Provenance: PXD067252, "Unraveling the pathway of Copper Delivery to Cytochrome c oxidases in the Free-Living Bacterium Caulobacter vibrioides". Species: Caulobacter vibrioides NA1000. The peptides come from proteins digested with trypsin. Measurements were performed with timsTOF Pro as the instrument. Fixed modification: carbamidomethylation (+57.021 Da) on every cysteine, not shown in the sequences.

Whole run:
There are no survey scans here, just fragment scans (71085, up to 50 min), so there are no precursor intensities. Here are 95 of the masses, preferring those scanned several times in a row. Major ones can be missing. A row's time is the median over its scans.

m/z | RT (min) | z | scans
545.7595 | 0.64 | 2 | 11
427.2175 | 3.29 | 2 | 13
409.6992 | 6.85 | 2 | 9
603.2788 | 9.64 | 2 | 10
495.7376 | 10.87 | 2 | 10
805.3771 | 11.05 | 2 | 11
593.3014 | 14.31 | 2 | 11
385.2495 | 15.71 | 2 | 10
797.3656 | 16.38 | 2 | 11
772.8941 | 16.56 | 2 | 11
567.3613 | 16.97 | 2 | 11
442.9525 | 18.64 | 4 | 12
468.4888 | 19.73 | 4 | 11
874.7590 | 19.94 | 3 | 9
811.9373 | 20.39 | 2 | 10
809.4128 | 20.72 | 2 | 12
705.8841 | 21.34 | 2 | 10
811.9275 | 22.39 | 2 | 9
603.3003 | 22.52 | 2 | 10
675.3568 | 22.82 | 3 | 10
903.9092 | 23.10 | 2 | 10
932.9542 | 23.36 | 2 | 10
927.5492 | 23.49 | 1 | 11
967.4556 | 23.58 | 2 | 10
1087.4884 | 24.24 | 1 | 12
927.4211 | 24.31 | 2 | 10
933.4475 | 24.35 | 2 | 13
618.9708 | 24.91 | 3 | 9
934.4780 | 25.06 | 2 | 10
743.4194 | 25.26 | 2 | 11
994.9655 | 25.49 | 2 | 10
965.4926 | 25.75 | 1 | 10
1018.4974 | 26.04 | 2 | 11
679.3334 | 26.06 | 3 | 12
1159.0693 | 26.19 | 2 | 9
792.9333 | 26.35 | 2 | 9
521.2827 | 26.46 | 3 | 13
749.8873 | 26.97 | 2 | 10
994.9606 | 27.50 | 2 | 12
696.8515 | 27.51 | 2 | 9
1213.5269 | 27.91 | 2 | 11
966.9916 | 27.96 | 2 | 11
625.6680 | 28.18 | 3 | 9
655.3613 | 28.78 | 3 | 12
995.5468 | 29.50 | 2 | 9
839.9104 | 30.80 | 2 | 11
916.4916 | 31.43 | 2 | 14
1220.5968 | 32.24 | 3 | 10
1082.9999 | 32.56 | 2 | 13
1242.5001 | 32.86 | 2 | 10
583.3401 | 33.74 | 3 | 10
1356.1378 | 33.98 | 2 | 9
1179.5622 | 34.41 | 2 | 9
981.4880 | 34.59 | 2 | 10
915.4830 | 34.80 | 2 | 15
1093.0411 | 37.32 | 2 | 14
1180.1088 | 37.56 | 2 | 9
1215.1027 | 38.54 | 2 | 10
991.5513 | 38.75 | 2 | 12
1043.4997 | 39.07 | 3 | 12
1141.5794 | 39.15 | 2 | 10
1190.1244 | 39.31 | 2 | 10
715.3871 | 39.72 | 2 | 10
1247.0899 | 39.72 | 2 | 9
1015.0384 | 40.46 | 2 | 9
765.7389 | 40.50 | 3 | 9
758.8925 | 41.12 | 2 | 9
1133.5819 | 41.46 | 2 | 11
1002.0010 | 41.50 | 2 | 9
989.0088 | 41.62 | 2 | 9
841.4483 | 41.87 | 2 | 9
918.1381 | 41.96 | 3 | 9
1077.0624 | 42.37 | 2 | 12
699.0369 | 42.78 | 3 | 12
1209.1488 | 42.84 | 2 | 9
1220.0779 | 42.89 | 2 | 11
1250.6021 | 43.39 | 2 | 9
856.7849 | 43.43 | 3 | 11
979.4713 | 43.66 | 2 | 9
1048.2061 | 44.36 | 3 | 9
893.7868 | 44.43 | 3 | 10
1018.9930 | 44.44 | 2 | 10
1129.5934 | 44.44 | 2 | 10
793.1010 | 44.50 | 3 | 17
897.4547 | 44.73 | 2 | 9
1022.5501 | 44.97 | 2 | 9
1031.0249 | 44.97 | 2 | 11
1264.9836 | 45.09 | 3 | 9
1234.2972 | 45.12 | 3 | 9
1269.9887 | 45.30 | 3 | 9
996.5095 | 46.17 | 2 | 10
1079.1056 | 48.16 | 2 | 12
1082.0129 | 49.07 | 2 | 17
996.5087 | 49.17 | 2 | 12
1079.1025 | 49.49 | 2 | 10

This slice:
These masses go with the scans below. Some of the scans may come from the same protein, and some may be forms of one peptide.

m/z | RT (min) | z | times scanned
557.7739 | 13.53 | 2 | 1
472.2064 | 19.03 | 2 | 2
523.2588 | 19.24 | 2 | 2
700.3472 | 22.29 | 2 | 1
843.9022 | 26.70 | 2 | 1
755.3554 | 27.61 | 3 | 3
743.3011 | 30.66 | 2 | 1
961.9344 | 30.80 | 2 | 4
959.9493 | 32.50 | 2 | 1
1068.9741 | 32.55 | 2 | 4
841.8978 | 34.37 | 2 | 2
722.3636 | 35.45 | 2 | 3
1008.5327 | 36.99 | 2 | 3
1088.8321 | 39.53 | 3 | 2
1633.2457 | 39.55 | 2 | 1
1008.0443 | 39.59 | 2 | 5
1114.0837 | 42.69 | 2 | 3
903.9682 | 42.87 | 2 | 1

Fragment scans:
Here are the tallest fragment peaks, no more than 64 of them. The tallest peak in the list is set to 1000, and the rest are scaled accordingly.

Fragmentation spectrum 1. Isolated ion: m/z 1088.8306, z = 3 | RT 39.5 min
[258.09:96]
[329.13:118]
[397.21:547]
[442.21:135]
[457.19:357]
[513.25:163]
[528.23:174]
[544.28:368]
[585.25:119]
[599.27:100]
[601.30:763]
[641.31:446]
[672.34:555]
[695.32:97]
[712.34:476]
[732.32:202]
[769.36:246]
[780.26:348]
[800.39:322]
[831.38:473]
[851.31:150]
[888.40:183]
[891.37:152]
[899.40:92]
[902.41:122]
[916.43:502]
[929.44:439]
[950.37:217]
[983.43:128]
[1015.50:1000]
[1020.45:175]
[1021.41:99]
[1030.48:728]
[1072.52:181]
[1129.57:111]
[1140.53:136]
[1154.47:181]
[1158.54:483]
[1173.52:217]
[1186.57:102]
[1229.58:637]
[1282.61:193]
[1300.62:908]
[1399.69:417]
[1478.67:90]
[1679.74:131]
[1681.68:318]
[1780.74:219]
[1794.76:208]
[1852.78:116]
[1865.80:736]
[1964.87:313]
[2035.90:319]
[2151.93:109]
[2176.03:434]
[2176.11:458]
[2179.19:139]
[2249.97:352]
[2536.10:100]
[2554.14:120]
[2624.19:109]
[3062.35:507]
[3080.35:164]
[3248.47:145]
Best hit: AIPCAQAGFVGGGCTMTDAVAAQTEQAGFYSK, firm
Interpreted peaks: int(PC) (258.09), int(PCA) (329.13), y3 (397.21), b4 (442.21), int(PCAQ) (457.19), b5 (513.25), int(PCAQA) (528.23), y4 (544.28), int(PCAQAG) (585.25), y5 (601.30), b6 (641.31), y6 (672.34), b7-NH3 (695.32), b7 (712.34), b8 (769.36), y7 (800.39), b9-NH3 (899.40), b9 (916.43), y8 (929.44), b10 (1015.50), y9 (1030.48), b11 (1072.52), y10-H2O (1140.53), y10 (1158.54), b13 (1186.57), y11 (1229.58), y12-H2O (1282.61), y12 (1300.62), y13 (1399.69), b17 (1679.74), b18 (1794.76), b19 (1865.80), b20 (1964.87), b21 (2035.90), y22 (2249.97), y25-NH3 (2536.10), y26 (2624.19), y30-H2O (3062.35), y30 (3080.35)

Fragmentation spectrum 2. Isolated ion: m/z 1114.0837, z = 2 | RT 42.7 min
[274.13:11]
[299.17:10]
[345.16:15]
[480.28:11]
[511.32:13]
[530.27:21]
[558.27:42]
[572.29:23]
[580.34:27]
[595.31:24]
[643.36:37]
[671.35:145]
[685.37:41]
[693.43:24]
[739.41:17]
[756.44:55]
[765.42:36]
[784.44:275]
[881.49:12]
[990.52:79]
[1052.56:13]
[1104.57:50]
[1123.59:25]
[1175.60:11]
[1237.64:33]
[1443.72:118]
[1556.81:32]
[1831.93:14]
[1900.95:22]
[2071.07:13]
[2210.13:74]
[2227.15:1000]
Best hit: VGGLACILPGNANPGAGLDAYVK, firm
Interpreted peaks: int(GGLA) (299.17), int(LAC) (345.16), y4 (480.28), a6 (530.27), b6 (558.27), y5 (595.31), a7 (643.36), b7 (671.35), a8 (756.44), y7 (765.42), b8 (784.44), b9 (881.49), y10 (990.52), b11 (1052.56), y11 (1104.57), b12 (1123.59), y12 (1175.60), b13 (1237.64), y15 (1443.72), y16 (1556.81), y19 (1900.95), y21 (2071.07), prec (2227.15)

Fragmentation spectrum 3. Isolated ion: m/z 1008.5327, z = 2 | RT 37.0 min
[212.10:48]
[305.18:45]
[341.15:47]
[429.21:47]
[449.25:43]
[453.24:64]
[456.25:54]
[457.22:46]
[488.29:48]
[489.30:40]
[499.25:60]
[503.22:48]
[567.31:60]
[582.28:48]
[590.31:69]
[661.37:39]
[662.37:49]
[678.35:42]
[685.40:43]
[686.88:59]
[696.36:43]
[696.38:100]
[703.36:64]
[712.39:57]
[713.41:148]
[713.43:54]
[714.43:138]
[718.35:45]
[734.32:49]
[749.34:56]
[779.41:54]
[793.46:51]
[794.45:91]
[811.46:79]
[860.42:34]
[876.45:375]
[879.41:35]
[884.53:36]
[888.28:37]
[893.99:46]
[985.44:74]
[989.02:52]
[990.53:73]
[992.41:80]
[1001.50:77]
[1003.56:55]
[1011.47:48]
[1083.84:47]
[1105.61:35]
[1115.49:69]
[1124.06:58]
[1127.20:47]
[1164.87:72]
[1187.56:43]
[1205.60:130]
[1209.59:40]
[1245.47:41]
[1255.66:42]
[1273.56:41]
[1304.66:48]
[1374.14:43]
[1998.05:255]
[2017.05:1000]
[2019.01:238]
Best hit: no reliable match

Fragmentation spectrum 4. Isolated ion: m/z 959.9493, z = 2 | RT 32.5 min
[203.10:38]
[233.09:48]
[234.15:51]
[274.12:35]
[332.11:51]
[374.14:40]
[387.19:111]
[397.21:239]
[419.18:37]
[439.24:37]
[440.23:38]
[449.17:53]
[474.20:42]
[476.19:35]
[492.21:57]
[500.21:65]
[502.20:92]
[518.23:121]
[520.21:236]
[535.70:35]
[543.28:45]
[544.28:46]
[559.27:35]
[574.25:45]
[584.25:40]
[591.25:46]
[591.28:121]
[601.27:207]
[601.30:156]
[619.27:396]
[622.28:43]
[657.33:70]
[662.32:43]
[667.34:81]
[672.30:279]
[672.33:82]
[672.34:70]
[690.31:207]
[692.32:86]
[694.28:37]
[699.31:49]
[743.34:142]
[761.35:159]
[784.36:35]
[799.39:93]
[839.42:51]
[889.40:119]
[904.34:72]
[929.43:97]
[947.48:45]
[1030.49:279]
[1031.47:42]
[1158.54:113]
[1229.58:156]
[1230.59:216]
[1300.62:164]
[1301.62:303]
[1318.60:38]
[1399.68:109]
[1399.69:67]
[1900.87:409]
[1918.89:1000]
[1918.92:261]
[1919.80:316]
Compared with scan 1, this peptide measures about 1345.59 Da lighter. Recurring here: that scan's y5, y6, y8, y9, y10, y11, y12 and y13. Shifted by that mass: scan 1's b18 to 449.17 (b4 here), b19 to 520.21 (b5 here), b20 to 619.27 (b6 here), b21 to 690.31 (b7 here).
Best hit: TMTDAVAAQTEQAGFYSK, firm
Interpreted peaks: b2 (233.09), y2 (234.15), int(TDAV) (387.19), y3 (397.21), b4 (449.17), b5-H2O (502.20), b5 (520.21), y4 (544.28), a6 (591.28), b6-H2O (601.27), y5 (601.30), b6 (619.27), b7-H2O (672.30), y6 (672.34), b7 (690.31), b8-H2O (743.34), b8 (761.35), y15-H2O++ (784.36), b9 (889.40), y8 (929.43), y9 (1030.49), y10 (1158.54), y11 (1229.58), y11 isotope (1230.59), y12 (1300.62), b13 (1318.60), y13 (1399.68), prec (1918.89)

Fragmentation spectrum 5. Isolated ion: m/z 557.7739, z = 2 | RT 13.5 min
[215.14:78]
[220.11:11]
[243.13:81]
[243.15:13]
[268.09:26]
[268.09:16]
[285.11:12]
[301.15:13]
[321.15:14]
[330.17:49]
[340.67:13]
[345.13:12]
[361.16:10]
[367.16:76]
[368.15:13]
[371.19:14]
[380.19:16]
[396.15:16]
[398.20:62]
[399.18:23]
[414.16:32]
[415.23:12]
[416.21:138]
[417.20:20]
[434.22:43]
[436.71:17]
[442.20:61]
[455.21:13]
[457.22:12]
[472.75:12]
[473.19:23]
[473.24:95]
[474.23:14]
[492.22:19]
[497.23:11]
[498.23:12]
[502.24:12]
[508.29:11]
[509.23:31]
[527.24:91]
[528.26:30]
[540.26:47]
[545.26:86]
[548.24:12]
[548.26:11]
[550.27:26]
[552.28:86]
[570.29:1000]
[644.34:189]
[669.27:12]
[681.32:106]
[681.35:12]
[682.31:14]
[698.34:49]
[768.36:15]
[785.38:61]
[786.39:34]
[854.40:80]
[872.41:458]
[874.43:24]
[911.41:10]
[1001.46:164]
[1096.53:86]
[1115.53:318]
Best hit: LESSQPGPDGK, firm
Interpreted peaks: a2 (215.14), b2 (243.13), y3-H2O (301.15), b3 (330.17), y7-H2O++ (340.67), int(PGPD) (367.16), y4-H2O (398.20), b4-H2O (399.18), y4 (416.21), b4 (417.20), y9++ (436.71), y5 (473.24), y10-H2O++ (492.22), b5-H2O (527.24), b5 (545.26), y6-H2O (552.28), y6 (570.29), b7-H2O (681.32), b7-NH3 (682.31), y7 (698.34), y8-NH3 (768.36), y8 (785.38), y9-H2O (854.40), y9 (872.41), b9 (911.41), y10 (1001.46)

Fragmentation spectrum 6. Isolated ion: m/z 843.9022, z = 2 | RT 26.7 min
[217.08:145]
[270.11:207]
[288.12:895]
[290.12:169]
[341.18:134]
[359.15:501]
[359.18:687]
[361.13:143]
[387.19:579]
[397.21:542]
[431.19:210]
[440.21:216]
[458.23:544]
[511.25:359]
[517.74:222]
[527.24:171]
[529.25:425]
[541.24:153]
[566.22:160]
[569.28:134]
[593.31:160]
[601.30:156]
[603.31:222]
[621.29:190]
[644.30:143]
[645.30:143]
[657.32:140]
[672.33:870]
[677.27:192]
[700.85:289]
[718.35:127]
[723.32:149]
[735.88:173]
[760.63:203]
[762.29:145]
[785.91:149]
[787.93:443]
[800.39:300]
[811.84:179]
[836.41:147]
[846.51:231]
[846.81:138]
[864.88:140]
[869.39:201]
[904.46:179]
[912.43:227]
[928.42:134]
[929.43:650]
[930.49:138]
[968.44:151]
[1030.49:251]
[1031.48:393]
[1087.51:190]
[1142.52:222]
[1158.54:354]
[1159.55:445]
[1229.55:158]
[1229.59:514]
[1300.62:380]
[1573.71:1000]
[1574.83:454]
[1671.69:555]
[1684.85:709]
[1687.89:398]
Compared with scan 4, the neutral mass is about 232.09 Da lighter. Recurring here: that scan's y3, y5, y6, y8, y9, y10, y11 and y12. Moved by the same mass: that scan's b4 to 217.08 (b2 here), b5 to 288.12 (b3 here), b6 to 387.19 (b4 here), b7 to 458.23 (b5 here), b8 to 529.25 (b6 here).
Best hit: TDAVAAQTEQAGFYSK, firm
Interpreted peaks: b2 (217.08), b3-H2O (270.11), b3 (288.12), b4 (387.19), y3 (397.21), b5-H2O (440.21), b5 (458.23), b6-H2O (511.25), b6 (529.25), y5 (601.30), b7 (657.32), y6 (672.33), y7 (800.39), b9-H2O (869.39), y8 (929.43), y9 (1030.49), y10 (1158.54), y10 isotope (1159.55), y11 (1229.59), y12 (1300.62)

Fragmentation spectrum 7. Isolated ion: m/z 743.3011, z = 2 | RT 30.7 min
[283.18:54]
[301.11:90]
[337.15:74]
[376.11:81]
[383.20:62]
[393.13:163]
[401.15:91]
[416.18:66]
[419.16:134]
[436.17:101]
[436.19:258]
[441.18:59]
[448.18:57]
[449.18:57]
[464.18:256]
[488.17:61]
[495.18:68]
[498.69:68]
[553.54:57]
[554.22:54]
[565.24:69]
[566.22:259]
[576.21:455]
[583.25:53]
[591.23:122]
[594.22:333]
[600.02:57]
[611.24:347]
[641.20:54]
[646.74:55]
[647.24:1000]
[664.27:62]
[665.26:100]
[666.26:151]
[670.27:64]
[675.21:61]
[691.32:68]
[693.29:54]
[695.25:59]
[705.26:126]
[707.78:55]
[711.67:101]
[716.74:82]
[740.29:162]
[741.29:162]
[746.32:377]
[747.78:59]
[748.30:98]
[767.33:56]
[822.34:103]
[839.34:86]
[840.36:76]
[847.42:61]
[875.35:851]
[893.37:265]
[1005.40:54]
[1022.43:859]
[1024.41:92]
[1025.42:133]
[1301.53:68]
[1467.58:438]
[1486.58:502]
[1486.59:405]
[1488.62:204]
Best hit: ADNYFEVACDD(-h2o)GK, tentative; ADNYFEVACD(-h2o)DGK, tentative
Interpreted peaks (top candidate): b3 (301.11), y4 (416.18), b4 (464.18), int(NYFE) (554.22), y5 (576.21), a5 (583.25), b5-NH3 (594.22), b5 (611.24), y6 (647.24), y12++ (707.78), b6 (740.29), y7 (746.32), b7-NH3 (822.34), b7 (839.34), y8 (875.35), b8-NH3 (893.37), y9-NH3 (1005.40), y9 (1022.43)

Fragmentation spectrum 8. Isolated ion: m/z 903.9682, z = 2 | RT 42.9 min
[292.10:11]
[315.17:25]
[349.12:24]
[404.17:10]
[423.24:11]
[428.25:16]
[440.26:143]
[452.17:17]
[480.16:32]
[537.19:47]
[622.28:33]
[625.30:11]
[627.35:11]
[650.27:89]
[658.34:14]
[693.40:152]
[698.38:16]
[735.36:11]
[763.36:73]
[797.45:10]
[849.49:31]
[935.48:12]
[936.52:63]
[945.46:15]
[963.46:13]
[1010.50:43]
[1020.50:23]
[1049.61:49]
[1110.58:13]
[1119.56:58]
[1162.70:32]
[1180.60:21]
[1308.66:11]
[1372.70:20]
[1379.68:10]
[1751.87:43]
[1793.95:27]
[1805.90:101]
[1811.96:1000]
Best hit: SLNLAQAVSINAYEWK, good
Interpreted peaks: b3 (315.17), b4 (428.25), y4 (625.30), b6 (627.35), b7 (698.38), b8 (797.45), y8 (1010.50), y10 (1180.60), y11 (1308.66), y12 (1379.68)

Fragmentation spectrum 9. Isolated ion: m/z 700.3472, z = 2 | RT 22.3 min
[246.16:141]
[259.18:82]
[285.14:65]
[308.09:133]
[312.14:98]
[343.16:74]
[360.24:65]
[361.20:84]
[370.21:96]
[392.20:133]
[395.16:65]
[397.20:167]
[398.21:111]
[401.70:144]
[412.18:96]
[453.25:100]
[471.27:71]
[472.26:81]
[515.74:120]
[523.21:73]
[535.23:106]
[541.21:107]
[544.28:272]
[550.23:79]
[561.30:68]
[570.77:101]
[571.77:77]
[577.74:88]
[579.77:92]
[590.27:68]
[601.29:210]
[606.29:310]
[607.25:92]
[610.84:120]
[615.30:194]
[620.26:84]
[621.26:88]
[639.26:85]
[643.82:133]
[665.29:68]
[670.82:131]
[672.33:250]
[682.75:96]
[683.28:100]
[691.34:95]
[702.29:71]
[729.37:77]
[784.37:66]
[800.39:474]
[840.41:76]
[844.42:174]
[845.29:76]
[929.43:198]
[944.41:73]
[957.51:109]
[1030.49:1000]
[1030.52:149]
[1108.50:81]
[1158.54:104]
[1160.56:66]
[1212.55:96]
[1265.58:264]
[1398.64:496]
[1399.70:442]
Against scan 6, this peptide measures about 287.11 Da lighter. Recurring here: scan 6's y3, y5, y6, y7, y8, y9 and y10. Moved by the same mass: that scan's b7 to 370.21 (b4 here).
Best hit: VAAQTEQAGFYSK, firm
Interpreted peaks: b4 (370.21), y3 (397.20), b5-H2O (453.25), y9++ (515.74), y4 (544.28), y10-H2O++ (570.77), y10++ (579.77), y5 (601.29), y11-H2O++ (606.29), y11++ (615.30), y6 (672.33), prec-H2O++ (691.34), y7 (800.39), y8 (929.43), y9 (1030.49), y10 (1158.54), y11-NH3 (1212.55)

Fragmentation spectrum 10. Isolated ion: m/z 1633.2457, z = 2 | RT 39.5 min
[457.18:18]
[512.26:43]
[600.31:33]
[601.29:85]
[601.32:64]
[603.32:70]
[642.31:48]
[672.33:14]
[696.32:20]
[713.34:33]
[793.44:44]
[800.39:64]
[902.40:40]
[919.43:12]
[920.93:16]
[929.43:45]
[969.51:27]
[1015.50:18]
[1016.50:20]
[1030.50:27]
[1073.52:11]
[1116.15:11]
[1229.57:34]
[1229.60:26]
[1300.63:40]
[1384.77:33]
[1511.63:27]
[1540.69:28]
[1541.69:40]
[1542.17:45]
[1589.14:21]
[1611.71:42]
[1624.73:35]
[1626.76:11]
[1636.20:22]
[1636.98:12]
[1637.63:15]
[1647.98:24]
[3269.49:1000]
Best hit: AIPCAQAGFVGGGCTMTDAVAAQTEQAGFYSK picked at isotope +1, good
Interpreted peaks: y5 (601.29), y6 (672.33), y7 (800.39), y8 (929.43), b10 (1015.50), b10 isotope (1016.50), y9 (1030.50), y11 (1229.57), y12 (1300.63), y30++ (1540.69)

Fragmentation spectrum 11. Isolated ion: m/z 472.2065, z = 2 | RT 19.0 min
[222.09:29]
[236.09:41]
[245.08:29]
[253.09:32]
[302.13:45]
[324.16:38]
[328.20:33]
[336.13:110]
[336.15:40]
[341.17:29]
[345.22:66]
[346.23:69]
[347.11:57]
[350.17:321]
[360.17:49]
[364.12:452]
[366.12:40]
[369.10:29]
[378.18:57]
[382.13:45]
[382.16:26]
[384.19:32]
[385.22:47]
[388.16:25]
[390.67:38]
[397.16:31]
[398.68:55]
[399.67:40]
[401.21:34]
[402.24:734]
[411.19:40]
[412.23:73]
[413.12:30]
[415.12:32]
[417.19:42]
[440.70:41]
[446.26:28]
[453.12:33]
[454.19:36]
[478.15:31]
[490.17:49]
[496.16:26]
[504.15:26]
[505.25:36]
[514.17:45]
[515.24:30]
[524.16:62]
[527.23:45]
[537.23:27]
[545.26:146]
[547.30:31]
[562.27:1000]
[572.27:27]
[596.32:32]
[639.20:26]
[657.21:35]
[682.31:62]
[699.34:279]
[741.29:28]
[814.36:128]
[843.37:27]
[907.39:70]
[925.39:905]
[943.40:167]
Best hit: no peptide assigned

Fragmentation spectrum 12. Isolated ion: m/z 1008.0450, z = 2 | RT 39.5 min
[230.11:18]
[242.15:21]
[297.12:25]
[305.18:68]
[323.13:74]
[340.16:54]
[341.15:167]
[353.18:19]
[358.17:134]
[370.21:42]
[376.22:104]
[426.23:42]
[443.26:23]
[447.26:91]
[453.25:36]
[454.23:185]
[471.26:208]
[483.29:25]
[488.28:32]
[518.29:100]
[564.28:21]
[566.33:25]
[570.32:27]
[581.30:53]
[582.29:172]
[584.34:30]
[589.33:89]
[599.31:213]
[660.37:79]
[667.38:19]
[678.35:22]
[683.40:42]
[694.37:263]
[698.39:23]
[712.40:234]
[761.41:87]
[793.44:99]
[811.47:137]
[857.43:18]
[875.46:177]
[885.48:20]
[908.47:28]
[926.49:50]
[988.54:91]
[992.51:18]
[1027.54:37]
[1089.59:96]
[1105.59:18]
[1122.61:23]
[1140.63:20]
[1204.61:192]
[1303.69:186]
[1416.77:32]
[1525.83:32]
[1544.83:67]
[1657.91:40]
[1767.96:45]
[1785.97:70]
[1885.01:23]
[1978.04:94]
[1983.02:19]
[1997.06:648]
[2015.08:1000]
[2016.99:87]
Best hit: QTQLQIVDTLNTAAAAAGTK, firm
Interpreted peaks: b2 (230.11), int(QL) (242.15), y3 (305.18), b3-H2O (340.16), b3-NH3 (341.15), b3 (358.17), int(QLQ) (370.21), y4 (376.22), a4 (443.26), y5 (447.26), b4-H2O (453.25), b4-NH3 (454.23), b4 (471.26), int(QLQI) (483.29), y6 (518.29), b5-H2O (581.30), b5-NH3 (582.29), y7 (589.33), b5 (599.31), y8 (660.37), b6 (712.40), y9 (761.41), b7 (811.47), y10 (875.46), b8 (926.49), y11 (988.54), b9 (1027.54), y12 (1089.59), b10-H2O (1122.61), b10 (1140.63), y13 (1204.61), y14 (1303.69), y15 (1416.77), y16 (1544.83), y17 (1657.91), y18 (1785.97), prec (2015.08)

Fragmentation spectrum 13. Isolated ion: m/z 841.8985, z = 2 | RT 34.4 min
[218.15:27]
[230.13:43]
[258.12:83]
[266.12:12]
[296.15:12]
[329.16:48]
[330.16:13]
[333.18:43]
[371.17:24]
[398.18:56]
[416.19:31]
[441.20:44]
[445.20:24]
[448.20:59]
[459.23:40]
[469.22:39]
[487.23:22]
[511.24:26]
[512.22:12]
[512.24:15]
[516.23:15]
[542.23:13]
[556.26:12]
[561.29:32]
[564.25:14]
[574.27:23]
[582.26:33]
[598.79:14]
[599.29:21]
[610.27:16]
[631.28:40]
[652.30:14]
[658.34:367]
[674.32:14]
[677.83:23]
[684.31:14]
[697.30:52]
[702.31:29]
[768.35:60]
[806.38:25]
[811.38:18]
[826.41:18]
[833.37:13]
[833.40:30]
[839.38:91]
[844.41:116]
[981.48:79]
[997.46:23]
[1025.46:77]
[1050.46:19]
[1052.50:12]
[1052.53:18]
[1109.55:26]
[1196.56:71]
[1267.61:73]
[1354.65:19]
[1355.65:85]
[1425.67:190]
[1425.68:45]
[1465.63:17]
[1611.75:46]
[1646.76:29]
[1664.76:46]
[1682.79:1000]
Best hit: AWASASGAHWPLDDAK, firm
Interpreted peaks: y2 (218.15), a2 (230.13), b2 (258.12), b3 (329.16), y3 (333.18), b4-H2O (398.18), b4 (416.19), y4 (448.20), a5 (459.23), b5-H2O (469.22), b5 (487.23), int(PLDDA) (512.24), b6-H2O (556.26), y5 (561.29), b6 (574.27), y11++ (598.79), b7 (631.28), y6 (658.34), a8 (674.32), y13++ (677.83), b8-H2O (684.31), b8 (702.31), y15++ (806.38), y7-H2O (826.41), prec-NH3++ (833.37), b9 (839.38), y7 (844.41), y8 (981.48), a10 (997.46), b10 (1025.46), y9 (1052.53), y10 (1109.55), y11 (1196.56), y12 (1267.61), y13 (1354.65), y14 (1425.67), b14 (1465.63), y15 (1611.75), prec (1682.79)

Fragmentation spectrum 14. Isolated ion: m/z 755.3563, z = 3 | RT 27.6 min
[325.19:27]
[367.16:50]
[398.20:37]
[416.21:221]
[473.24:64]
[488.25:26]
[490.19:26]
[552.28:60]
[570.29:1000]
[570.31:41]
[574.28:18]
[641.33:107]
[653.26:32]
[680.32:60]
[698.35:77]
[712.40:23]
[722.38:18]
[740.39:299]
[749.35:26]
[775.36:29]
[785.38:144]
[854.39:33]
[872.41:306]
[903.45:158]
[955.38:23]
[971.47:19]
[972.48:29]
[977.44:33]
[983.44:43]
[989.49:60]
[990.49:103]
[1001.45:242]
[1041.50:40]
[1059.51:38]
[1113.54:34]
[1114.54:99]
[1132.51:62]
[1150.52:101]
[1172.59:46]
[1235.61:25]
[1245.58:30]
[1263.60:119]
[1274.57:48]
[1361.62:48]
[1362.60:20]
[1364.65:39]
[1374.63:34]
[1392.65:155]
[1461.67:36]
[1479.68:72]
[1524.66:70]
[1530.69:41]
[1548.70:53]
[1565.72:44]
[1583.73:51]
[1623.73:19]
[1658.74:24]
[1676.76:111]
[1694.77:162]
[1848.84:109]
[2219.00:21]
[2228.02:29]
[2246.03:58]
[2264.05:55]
Relative to scan 5, the neutral mass is about 1149.51 Da heavier. Shared peaks include that scan's y5, y6, y7, y8, y9 and y10. Moved by the same mass: scan 5's b2 to 1392.65 (b12 here), b3 to 1479.68 (b13 here), b5 to 1694.77 (b15 here).
Best hit: KDTAPQVYSCLESSQPGPDGK, firm
Interpreted peaks: int(PQV) (325.19), int(PGPD) (367.16), b4-H2O (398.20), b4 (416.21), y5 (473.24), int(PQVY) (488.25), int(SCLE) (490.19), y6-H2O (552.28), y6 (570.29), b6 (641.33), y7 (698.35), a7 (712.40), b7-H2O (722.38), b7 (740.39), prec-H2O+++ (749.35), y8 (785.38), y9-H2O (854.39), y9 (872.41), b8 (903.45), b9-H2O (972.48), y10-H2O (983.44), b9 (990.49), y10 (1001.45), y11 (1114.54), b10-H2O (1132.51), b10 (1150.52), a11 (1235.61), b11-H2O (1245.58), b11 (1263.60), y12 (1274.57), a12 (1364.65), b12-H2O (1374.63), b12 (1392.65), b13-H2O (1461.67), b13 (1479.68), y14 (1524.66), b14-H2O (1548.70), y15 (1623.73), b15-H2O (1676.76), b15 (1694.77), b17 (1848.84), prec (2264.05)

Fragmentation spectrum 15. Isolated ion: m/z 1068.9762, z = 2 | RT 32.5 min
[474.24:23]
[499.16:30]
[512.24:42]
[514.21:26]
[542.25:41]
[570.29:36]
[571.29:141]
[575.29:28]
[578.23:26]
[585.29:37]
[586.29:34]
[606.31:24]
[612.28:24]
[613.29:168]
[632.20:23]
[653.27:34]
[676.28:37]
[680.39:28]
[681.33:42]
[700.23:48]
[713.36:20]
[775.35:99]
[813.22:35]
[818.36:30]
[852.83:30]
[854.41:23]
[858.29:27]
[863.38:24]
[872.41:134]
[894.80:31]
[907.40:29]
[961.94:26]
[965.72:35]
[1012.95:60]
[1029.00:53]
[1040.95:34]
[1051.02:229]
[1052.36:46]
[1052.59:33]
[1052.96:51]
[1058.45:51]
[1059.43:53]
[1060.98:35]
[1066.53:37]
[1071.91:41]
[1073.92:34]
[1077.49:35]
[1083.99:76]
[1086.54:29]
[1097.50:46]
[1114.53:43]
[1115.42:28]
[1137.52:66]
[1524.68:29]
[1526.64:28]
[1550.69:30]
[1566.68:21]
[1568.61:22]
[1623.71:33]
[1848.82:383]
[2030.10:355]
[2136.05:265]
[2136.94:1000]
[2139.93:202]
Best hit: DTAPQ(deam)VYSCLESSQPGPDGK, speculative; DTAPQVYSCLESSQPGPDGK picked at isotope +1, speculative
Interpreted peaks (top candidate): b5 (514.21), y6 (570.29), b6 (613.29), y7-NH3 (681.33), y9-H2O (854.41), b8 (863.38), y9 (872.41), y11-NH3 (1097.50), y11 (1114.53), y14 (1524.68), y15 (1623.71), prec (2136.94)

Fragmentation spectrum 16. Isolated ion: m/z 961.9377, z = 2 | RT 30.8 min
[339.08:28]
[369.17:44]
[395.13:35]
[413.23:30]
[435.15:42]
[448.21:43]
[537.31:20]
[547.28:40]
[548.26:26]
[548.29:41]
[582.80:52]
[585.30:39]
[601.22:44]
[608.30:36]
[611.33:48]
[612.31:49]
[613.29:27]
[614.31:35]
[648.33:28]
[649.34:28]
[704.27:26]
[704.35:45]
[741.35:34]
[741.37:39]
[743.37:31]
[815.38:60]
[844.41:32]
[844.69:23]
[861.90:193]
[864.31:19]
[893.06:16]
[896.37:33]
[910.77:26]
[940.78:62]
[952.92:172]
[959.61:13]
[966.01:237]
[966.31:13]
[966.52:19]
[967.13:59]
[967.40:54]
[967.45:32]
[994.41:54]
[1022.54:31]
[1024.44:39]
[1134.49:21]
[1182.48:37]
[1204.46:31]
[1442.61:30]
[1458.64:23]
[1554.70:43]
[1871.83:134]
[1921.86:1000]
Best hit: not identified

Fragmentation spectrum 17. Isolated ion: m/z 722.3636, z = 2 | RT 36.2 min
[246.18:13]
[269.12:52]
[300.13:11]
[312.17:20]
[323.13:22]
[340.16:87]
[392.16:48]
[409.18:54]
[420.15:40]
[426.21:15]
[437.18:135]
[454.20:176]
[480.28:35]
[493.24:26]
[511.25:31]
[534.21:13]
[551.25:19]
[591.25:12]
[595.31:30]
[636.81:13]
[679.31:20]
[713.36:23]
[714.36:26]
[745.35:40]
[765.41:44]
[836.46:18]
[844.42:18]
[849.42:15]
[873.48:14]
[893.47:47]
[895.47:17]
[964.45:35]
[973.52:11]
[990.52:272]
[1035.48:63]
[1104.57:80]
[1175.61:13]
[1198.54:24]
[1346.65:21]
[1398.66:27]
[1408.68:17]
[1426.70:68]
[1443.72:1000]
Relative to scan 2, the neutral mass is about 783.44 Da lighter. Shared peaks include that scan's y4, y5, y7, y10, y11 and y12. Shifted by that mass: scan 2's b11 to 269.12 (b3 here), b12 to 340.16 (b4 here), b13 to 454.20 (b5 here).
Best hit: PGNANPGAGLDAYVK, firm
Interpreted peaks: y2 (246.18), b3 (269.12), a4 (312.17), b4-NH3 (323.13), b4 (340.16), a5 (426.21), b5-NH3 (437.18), b5 (454.20), y4 (480.28), int(PGAGLD) (511.25), b6 (551.25), b7-NH3 (591.25), y5 (595.31), y13-NH3++ (636.81), b8 (679.31), prec-H2O++ (713.36), y7 (765.41), y8 (836.46), b10 (849.42), y9 (893.47), b11 (964.45), y10 (990.52), b12 (1035.48), y11 (1104.57), y12 (1175.61), b13 (1198.54), y14 (1346.65), prec (1443.72)

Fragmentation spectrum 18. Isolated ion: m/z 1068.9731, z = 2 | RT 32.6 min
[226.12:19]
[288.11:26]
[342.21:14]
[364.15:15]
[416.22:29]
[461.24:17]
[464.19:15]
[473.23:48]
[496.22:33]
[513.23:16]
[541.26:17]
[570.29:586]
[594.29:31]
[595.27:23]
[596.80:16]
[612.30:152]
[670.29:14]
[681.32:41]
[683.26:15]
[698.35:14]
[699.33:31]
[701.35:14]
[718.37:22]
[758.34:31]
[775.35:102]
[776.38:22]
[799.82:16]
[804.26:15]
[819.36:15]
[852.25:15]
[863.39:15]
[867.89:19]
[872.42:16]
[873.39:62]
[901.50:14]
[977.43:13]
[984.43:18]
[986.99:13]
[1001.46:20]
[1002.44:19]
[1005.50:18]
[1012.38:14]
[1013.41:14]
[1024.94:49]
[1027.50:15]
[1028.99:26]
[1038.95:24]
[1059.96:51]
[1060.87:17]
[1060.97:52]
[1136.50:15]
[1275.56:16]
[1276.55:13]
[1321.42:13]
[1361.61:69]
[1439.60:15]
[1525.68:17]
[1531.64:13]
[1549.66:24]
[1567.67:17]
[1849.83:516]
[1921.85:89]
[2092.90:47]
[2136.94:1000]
Compared with scan 14, this peptide measures about 127.12 Da lighter. Recurring here: scan 14's y5 and y6. Shifted by that mass: scan 14's b15 to 1567.67 (b14 here).
Best hit: DTAPQVYSCLESSQ(deam)PGPDGK, fair
Interpreted peaks: int(PQ) (226.12), b3 (288.11), y4 (416.22), y5 (473.23), b5 (513.23), y6 (570.29), b6-H2O (594.29), b6-NH3 (595.27), b6 (612.30), y7-H2O (681.32), y7 (699.33), b7-NH3 (758.34), b7 (775.35), y16-H2O++ (867.89), y9 (873.39), y10-H2O (984.43), y10 (1002.44), prec-H2O++ (1059.96), y12 (1275.56), b14-H2O (1549.66), b14 (1567.67), y17 (1849.83), prec (2136.94)

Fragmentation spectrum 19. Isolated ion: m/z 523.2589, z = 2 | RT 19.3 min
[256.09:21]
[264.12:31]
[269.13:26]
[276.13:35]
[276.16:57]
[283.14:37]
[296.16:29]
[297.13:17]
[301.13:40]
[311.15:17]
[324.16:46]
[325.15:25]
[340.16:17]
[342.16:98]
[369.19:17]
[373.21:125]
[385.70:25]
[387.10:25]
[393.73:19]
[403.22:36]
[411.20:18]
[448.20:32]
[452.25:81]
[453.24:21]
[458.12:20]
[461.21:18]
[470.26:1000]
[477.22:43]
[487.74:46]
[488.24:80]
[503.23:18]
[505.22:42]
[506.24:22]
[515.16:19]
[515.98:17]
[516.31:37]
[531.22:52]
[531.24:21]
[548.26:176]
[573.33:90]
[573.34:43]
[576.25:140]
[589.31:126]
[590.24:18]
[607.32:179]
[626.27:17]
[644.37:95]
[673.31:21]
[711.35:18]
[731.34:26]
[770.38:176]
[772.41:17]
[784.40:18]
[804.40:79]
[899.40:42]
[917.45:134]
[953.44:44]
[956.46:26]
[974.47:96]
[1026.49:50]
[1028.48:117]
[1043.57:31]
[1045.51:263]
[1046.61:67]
Best hit: AGFYHPPEK, firm
Interpreted peaks: b3 (276.13), y2 (276.16), int(YH) (301.13), int(PPE) (324.16), y3 (373.21), y6++ (385.70), int(FYH) (448.20), y4-H2O (452.25), y4-NH3 (453.24), int(HPPE) (461.21), y4 (470.26), y8++ (487.74), int(GFYH) (505.22), a5 (548.26), b5 (576.25), y5-H2O (589.31), y5 (607.32), b6 (673.31), y6 (770.38), b8 (899.40), y7 (917.45), y8-H2O (956.46), y8 (974.47), prec (1045.51)

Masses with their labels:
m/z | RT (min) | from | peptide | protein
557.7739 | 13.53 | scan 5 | LESSQPGPDGK | Uncharacterized protein (A0A0H3C6R0)
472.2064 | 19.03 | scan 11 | no label | -
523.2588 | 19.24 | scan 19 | AGFYHPPEK | LasT-family rRNA methylase (A0A0H3CB27)
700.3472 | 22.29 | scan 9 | VAAQTEQAGFYSK | Uncharacterized protein (A0A0H3C6R0)
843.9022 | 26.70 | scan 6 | TDAVAAQTEQAGFYSK | Uncharacterized protein (A0A0H3C6R0)
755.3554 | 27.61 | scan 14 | KDTAPQVYSCLESSQPGPDGK | Uncharacterized protein (A0A0H3C6R0)
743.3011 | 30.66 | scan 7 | ADNYFEVACDD(-h2o)GK (site uncertain) | Uncharacterized protein (A0A0H3C6R0)
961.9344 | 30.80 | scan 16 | no label | -
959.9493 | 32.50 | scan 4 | TMTDAVAAQTEQAGFYSK | Uncharacterized protein (A0A0H3C6R0)
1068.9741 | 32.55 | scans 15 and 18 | DTAPQVYSCLESSQ(deam)PGPDGK (uncertain) | Uncharacterized protein (A0A0H3C6R0), if the peptide is right
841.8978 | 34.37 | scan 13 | AWASASGAHWPLDDAK | LasT-family rRNA methylase (A0A0H3CB27)
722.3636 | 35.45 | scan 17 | PGNANPGAGLDAYVK | Uncharacterized protein (A0A0H3C6R0)
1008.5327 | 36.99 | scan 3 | no label | -
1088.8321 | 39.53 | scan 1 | AIPCAQAGFVGGGCTMTDAVAAQTEQAGFYSK | Uncharacterized protein (A0A0H3C6R0)
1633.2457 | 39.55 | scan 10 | AIPCAQAGFVGGGCTMTDAVAAQTEQAGFYSK picked at isotope +1 | Uncharacterized protein (A0A0H3C6R0)
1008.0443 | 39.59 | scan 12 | QTQLQIVDTLNTAAAAAGTK | Uncharacterized protein (A0A0H3C6R0)
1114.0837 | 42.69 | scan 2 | VGGLACILPGNANPGAGLDAYVK | Uncharacterized protein (A0A0H3C6R0)
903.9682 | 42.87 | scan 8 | SLNLAQAVSINAYEWK | LasT-family rRNA methylase (A0A0H3CB27)

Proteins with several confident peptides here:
- Scans 1, 2, 4, 5, 6, 7, 9, 10, 12, 14 and 17: 10 peptides of Uncharacterized protein (CCNA_00398, A0A0H3C6R0). These scans cover residues 96-139, 208-227, 241-253 and 269-300 of its 452 residues. Scans 15 and 18 may belong here too.
- Scans 8, 13 and 19: 3 peptides of LasT-family rRNA methylase (CCNA_02605, A0A0H3CB27). These scans cover residues 53-68, 150-165 and 203-211 of its 263 residues.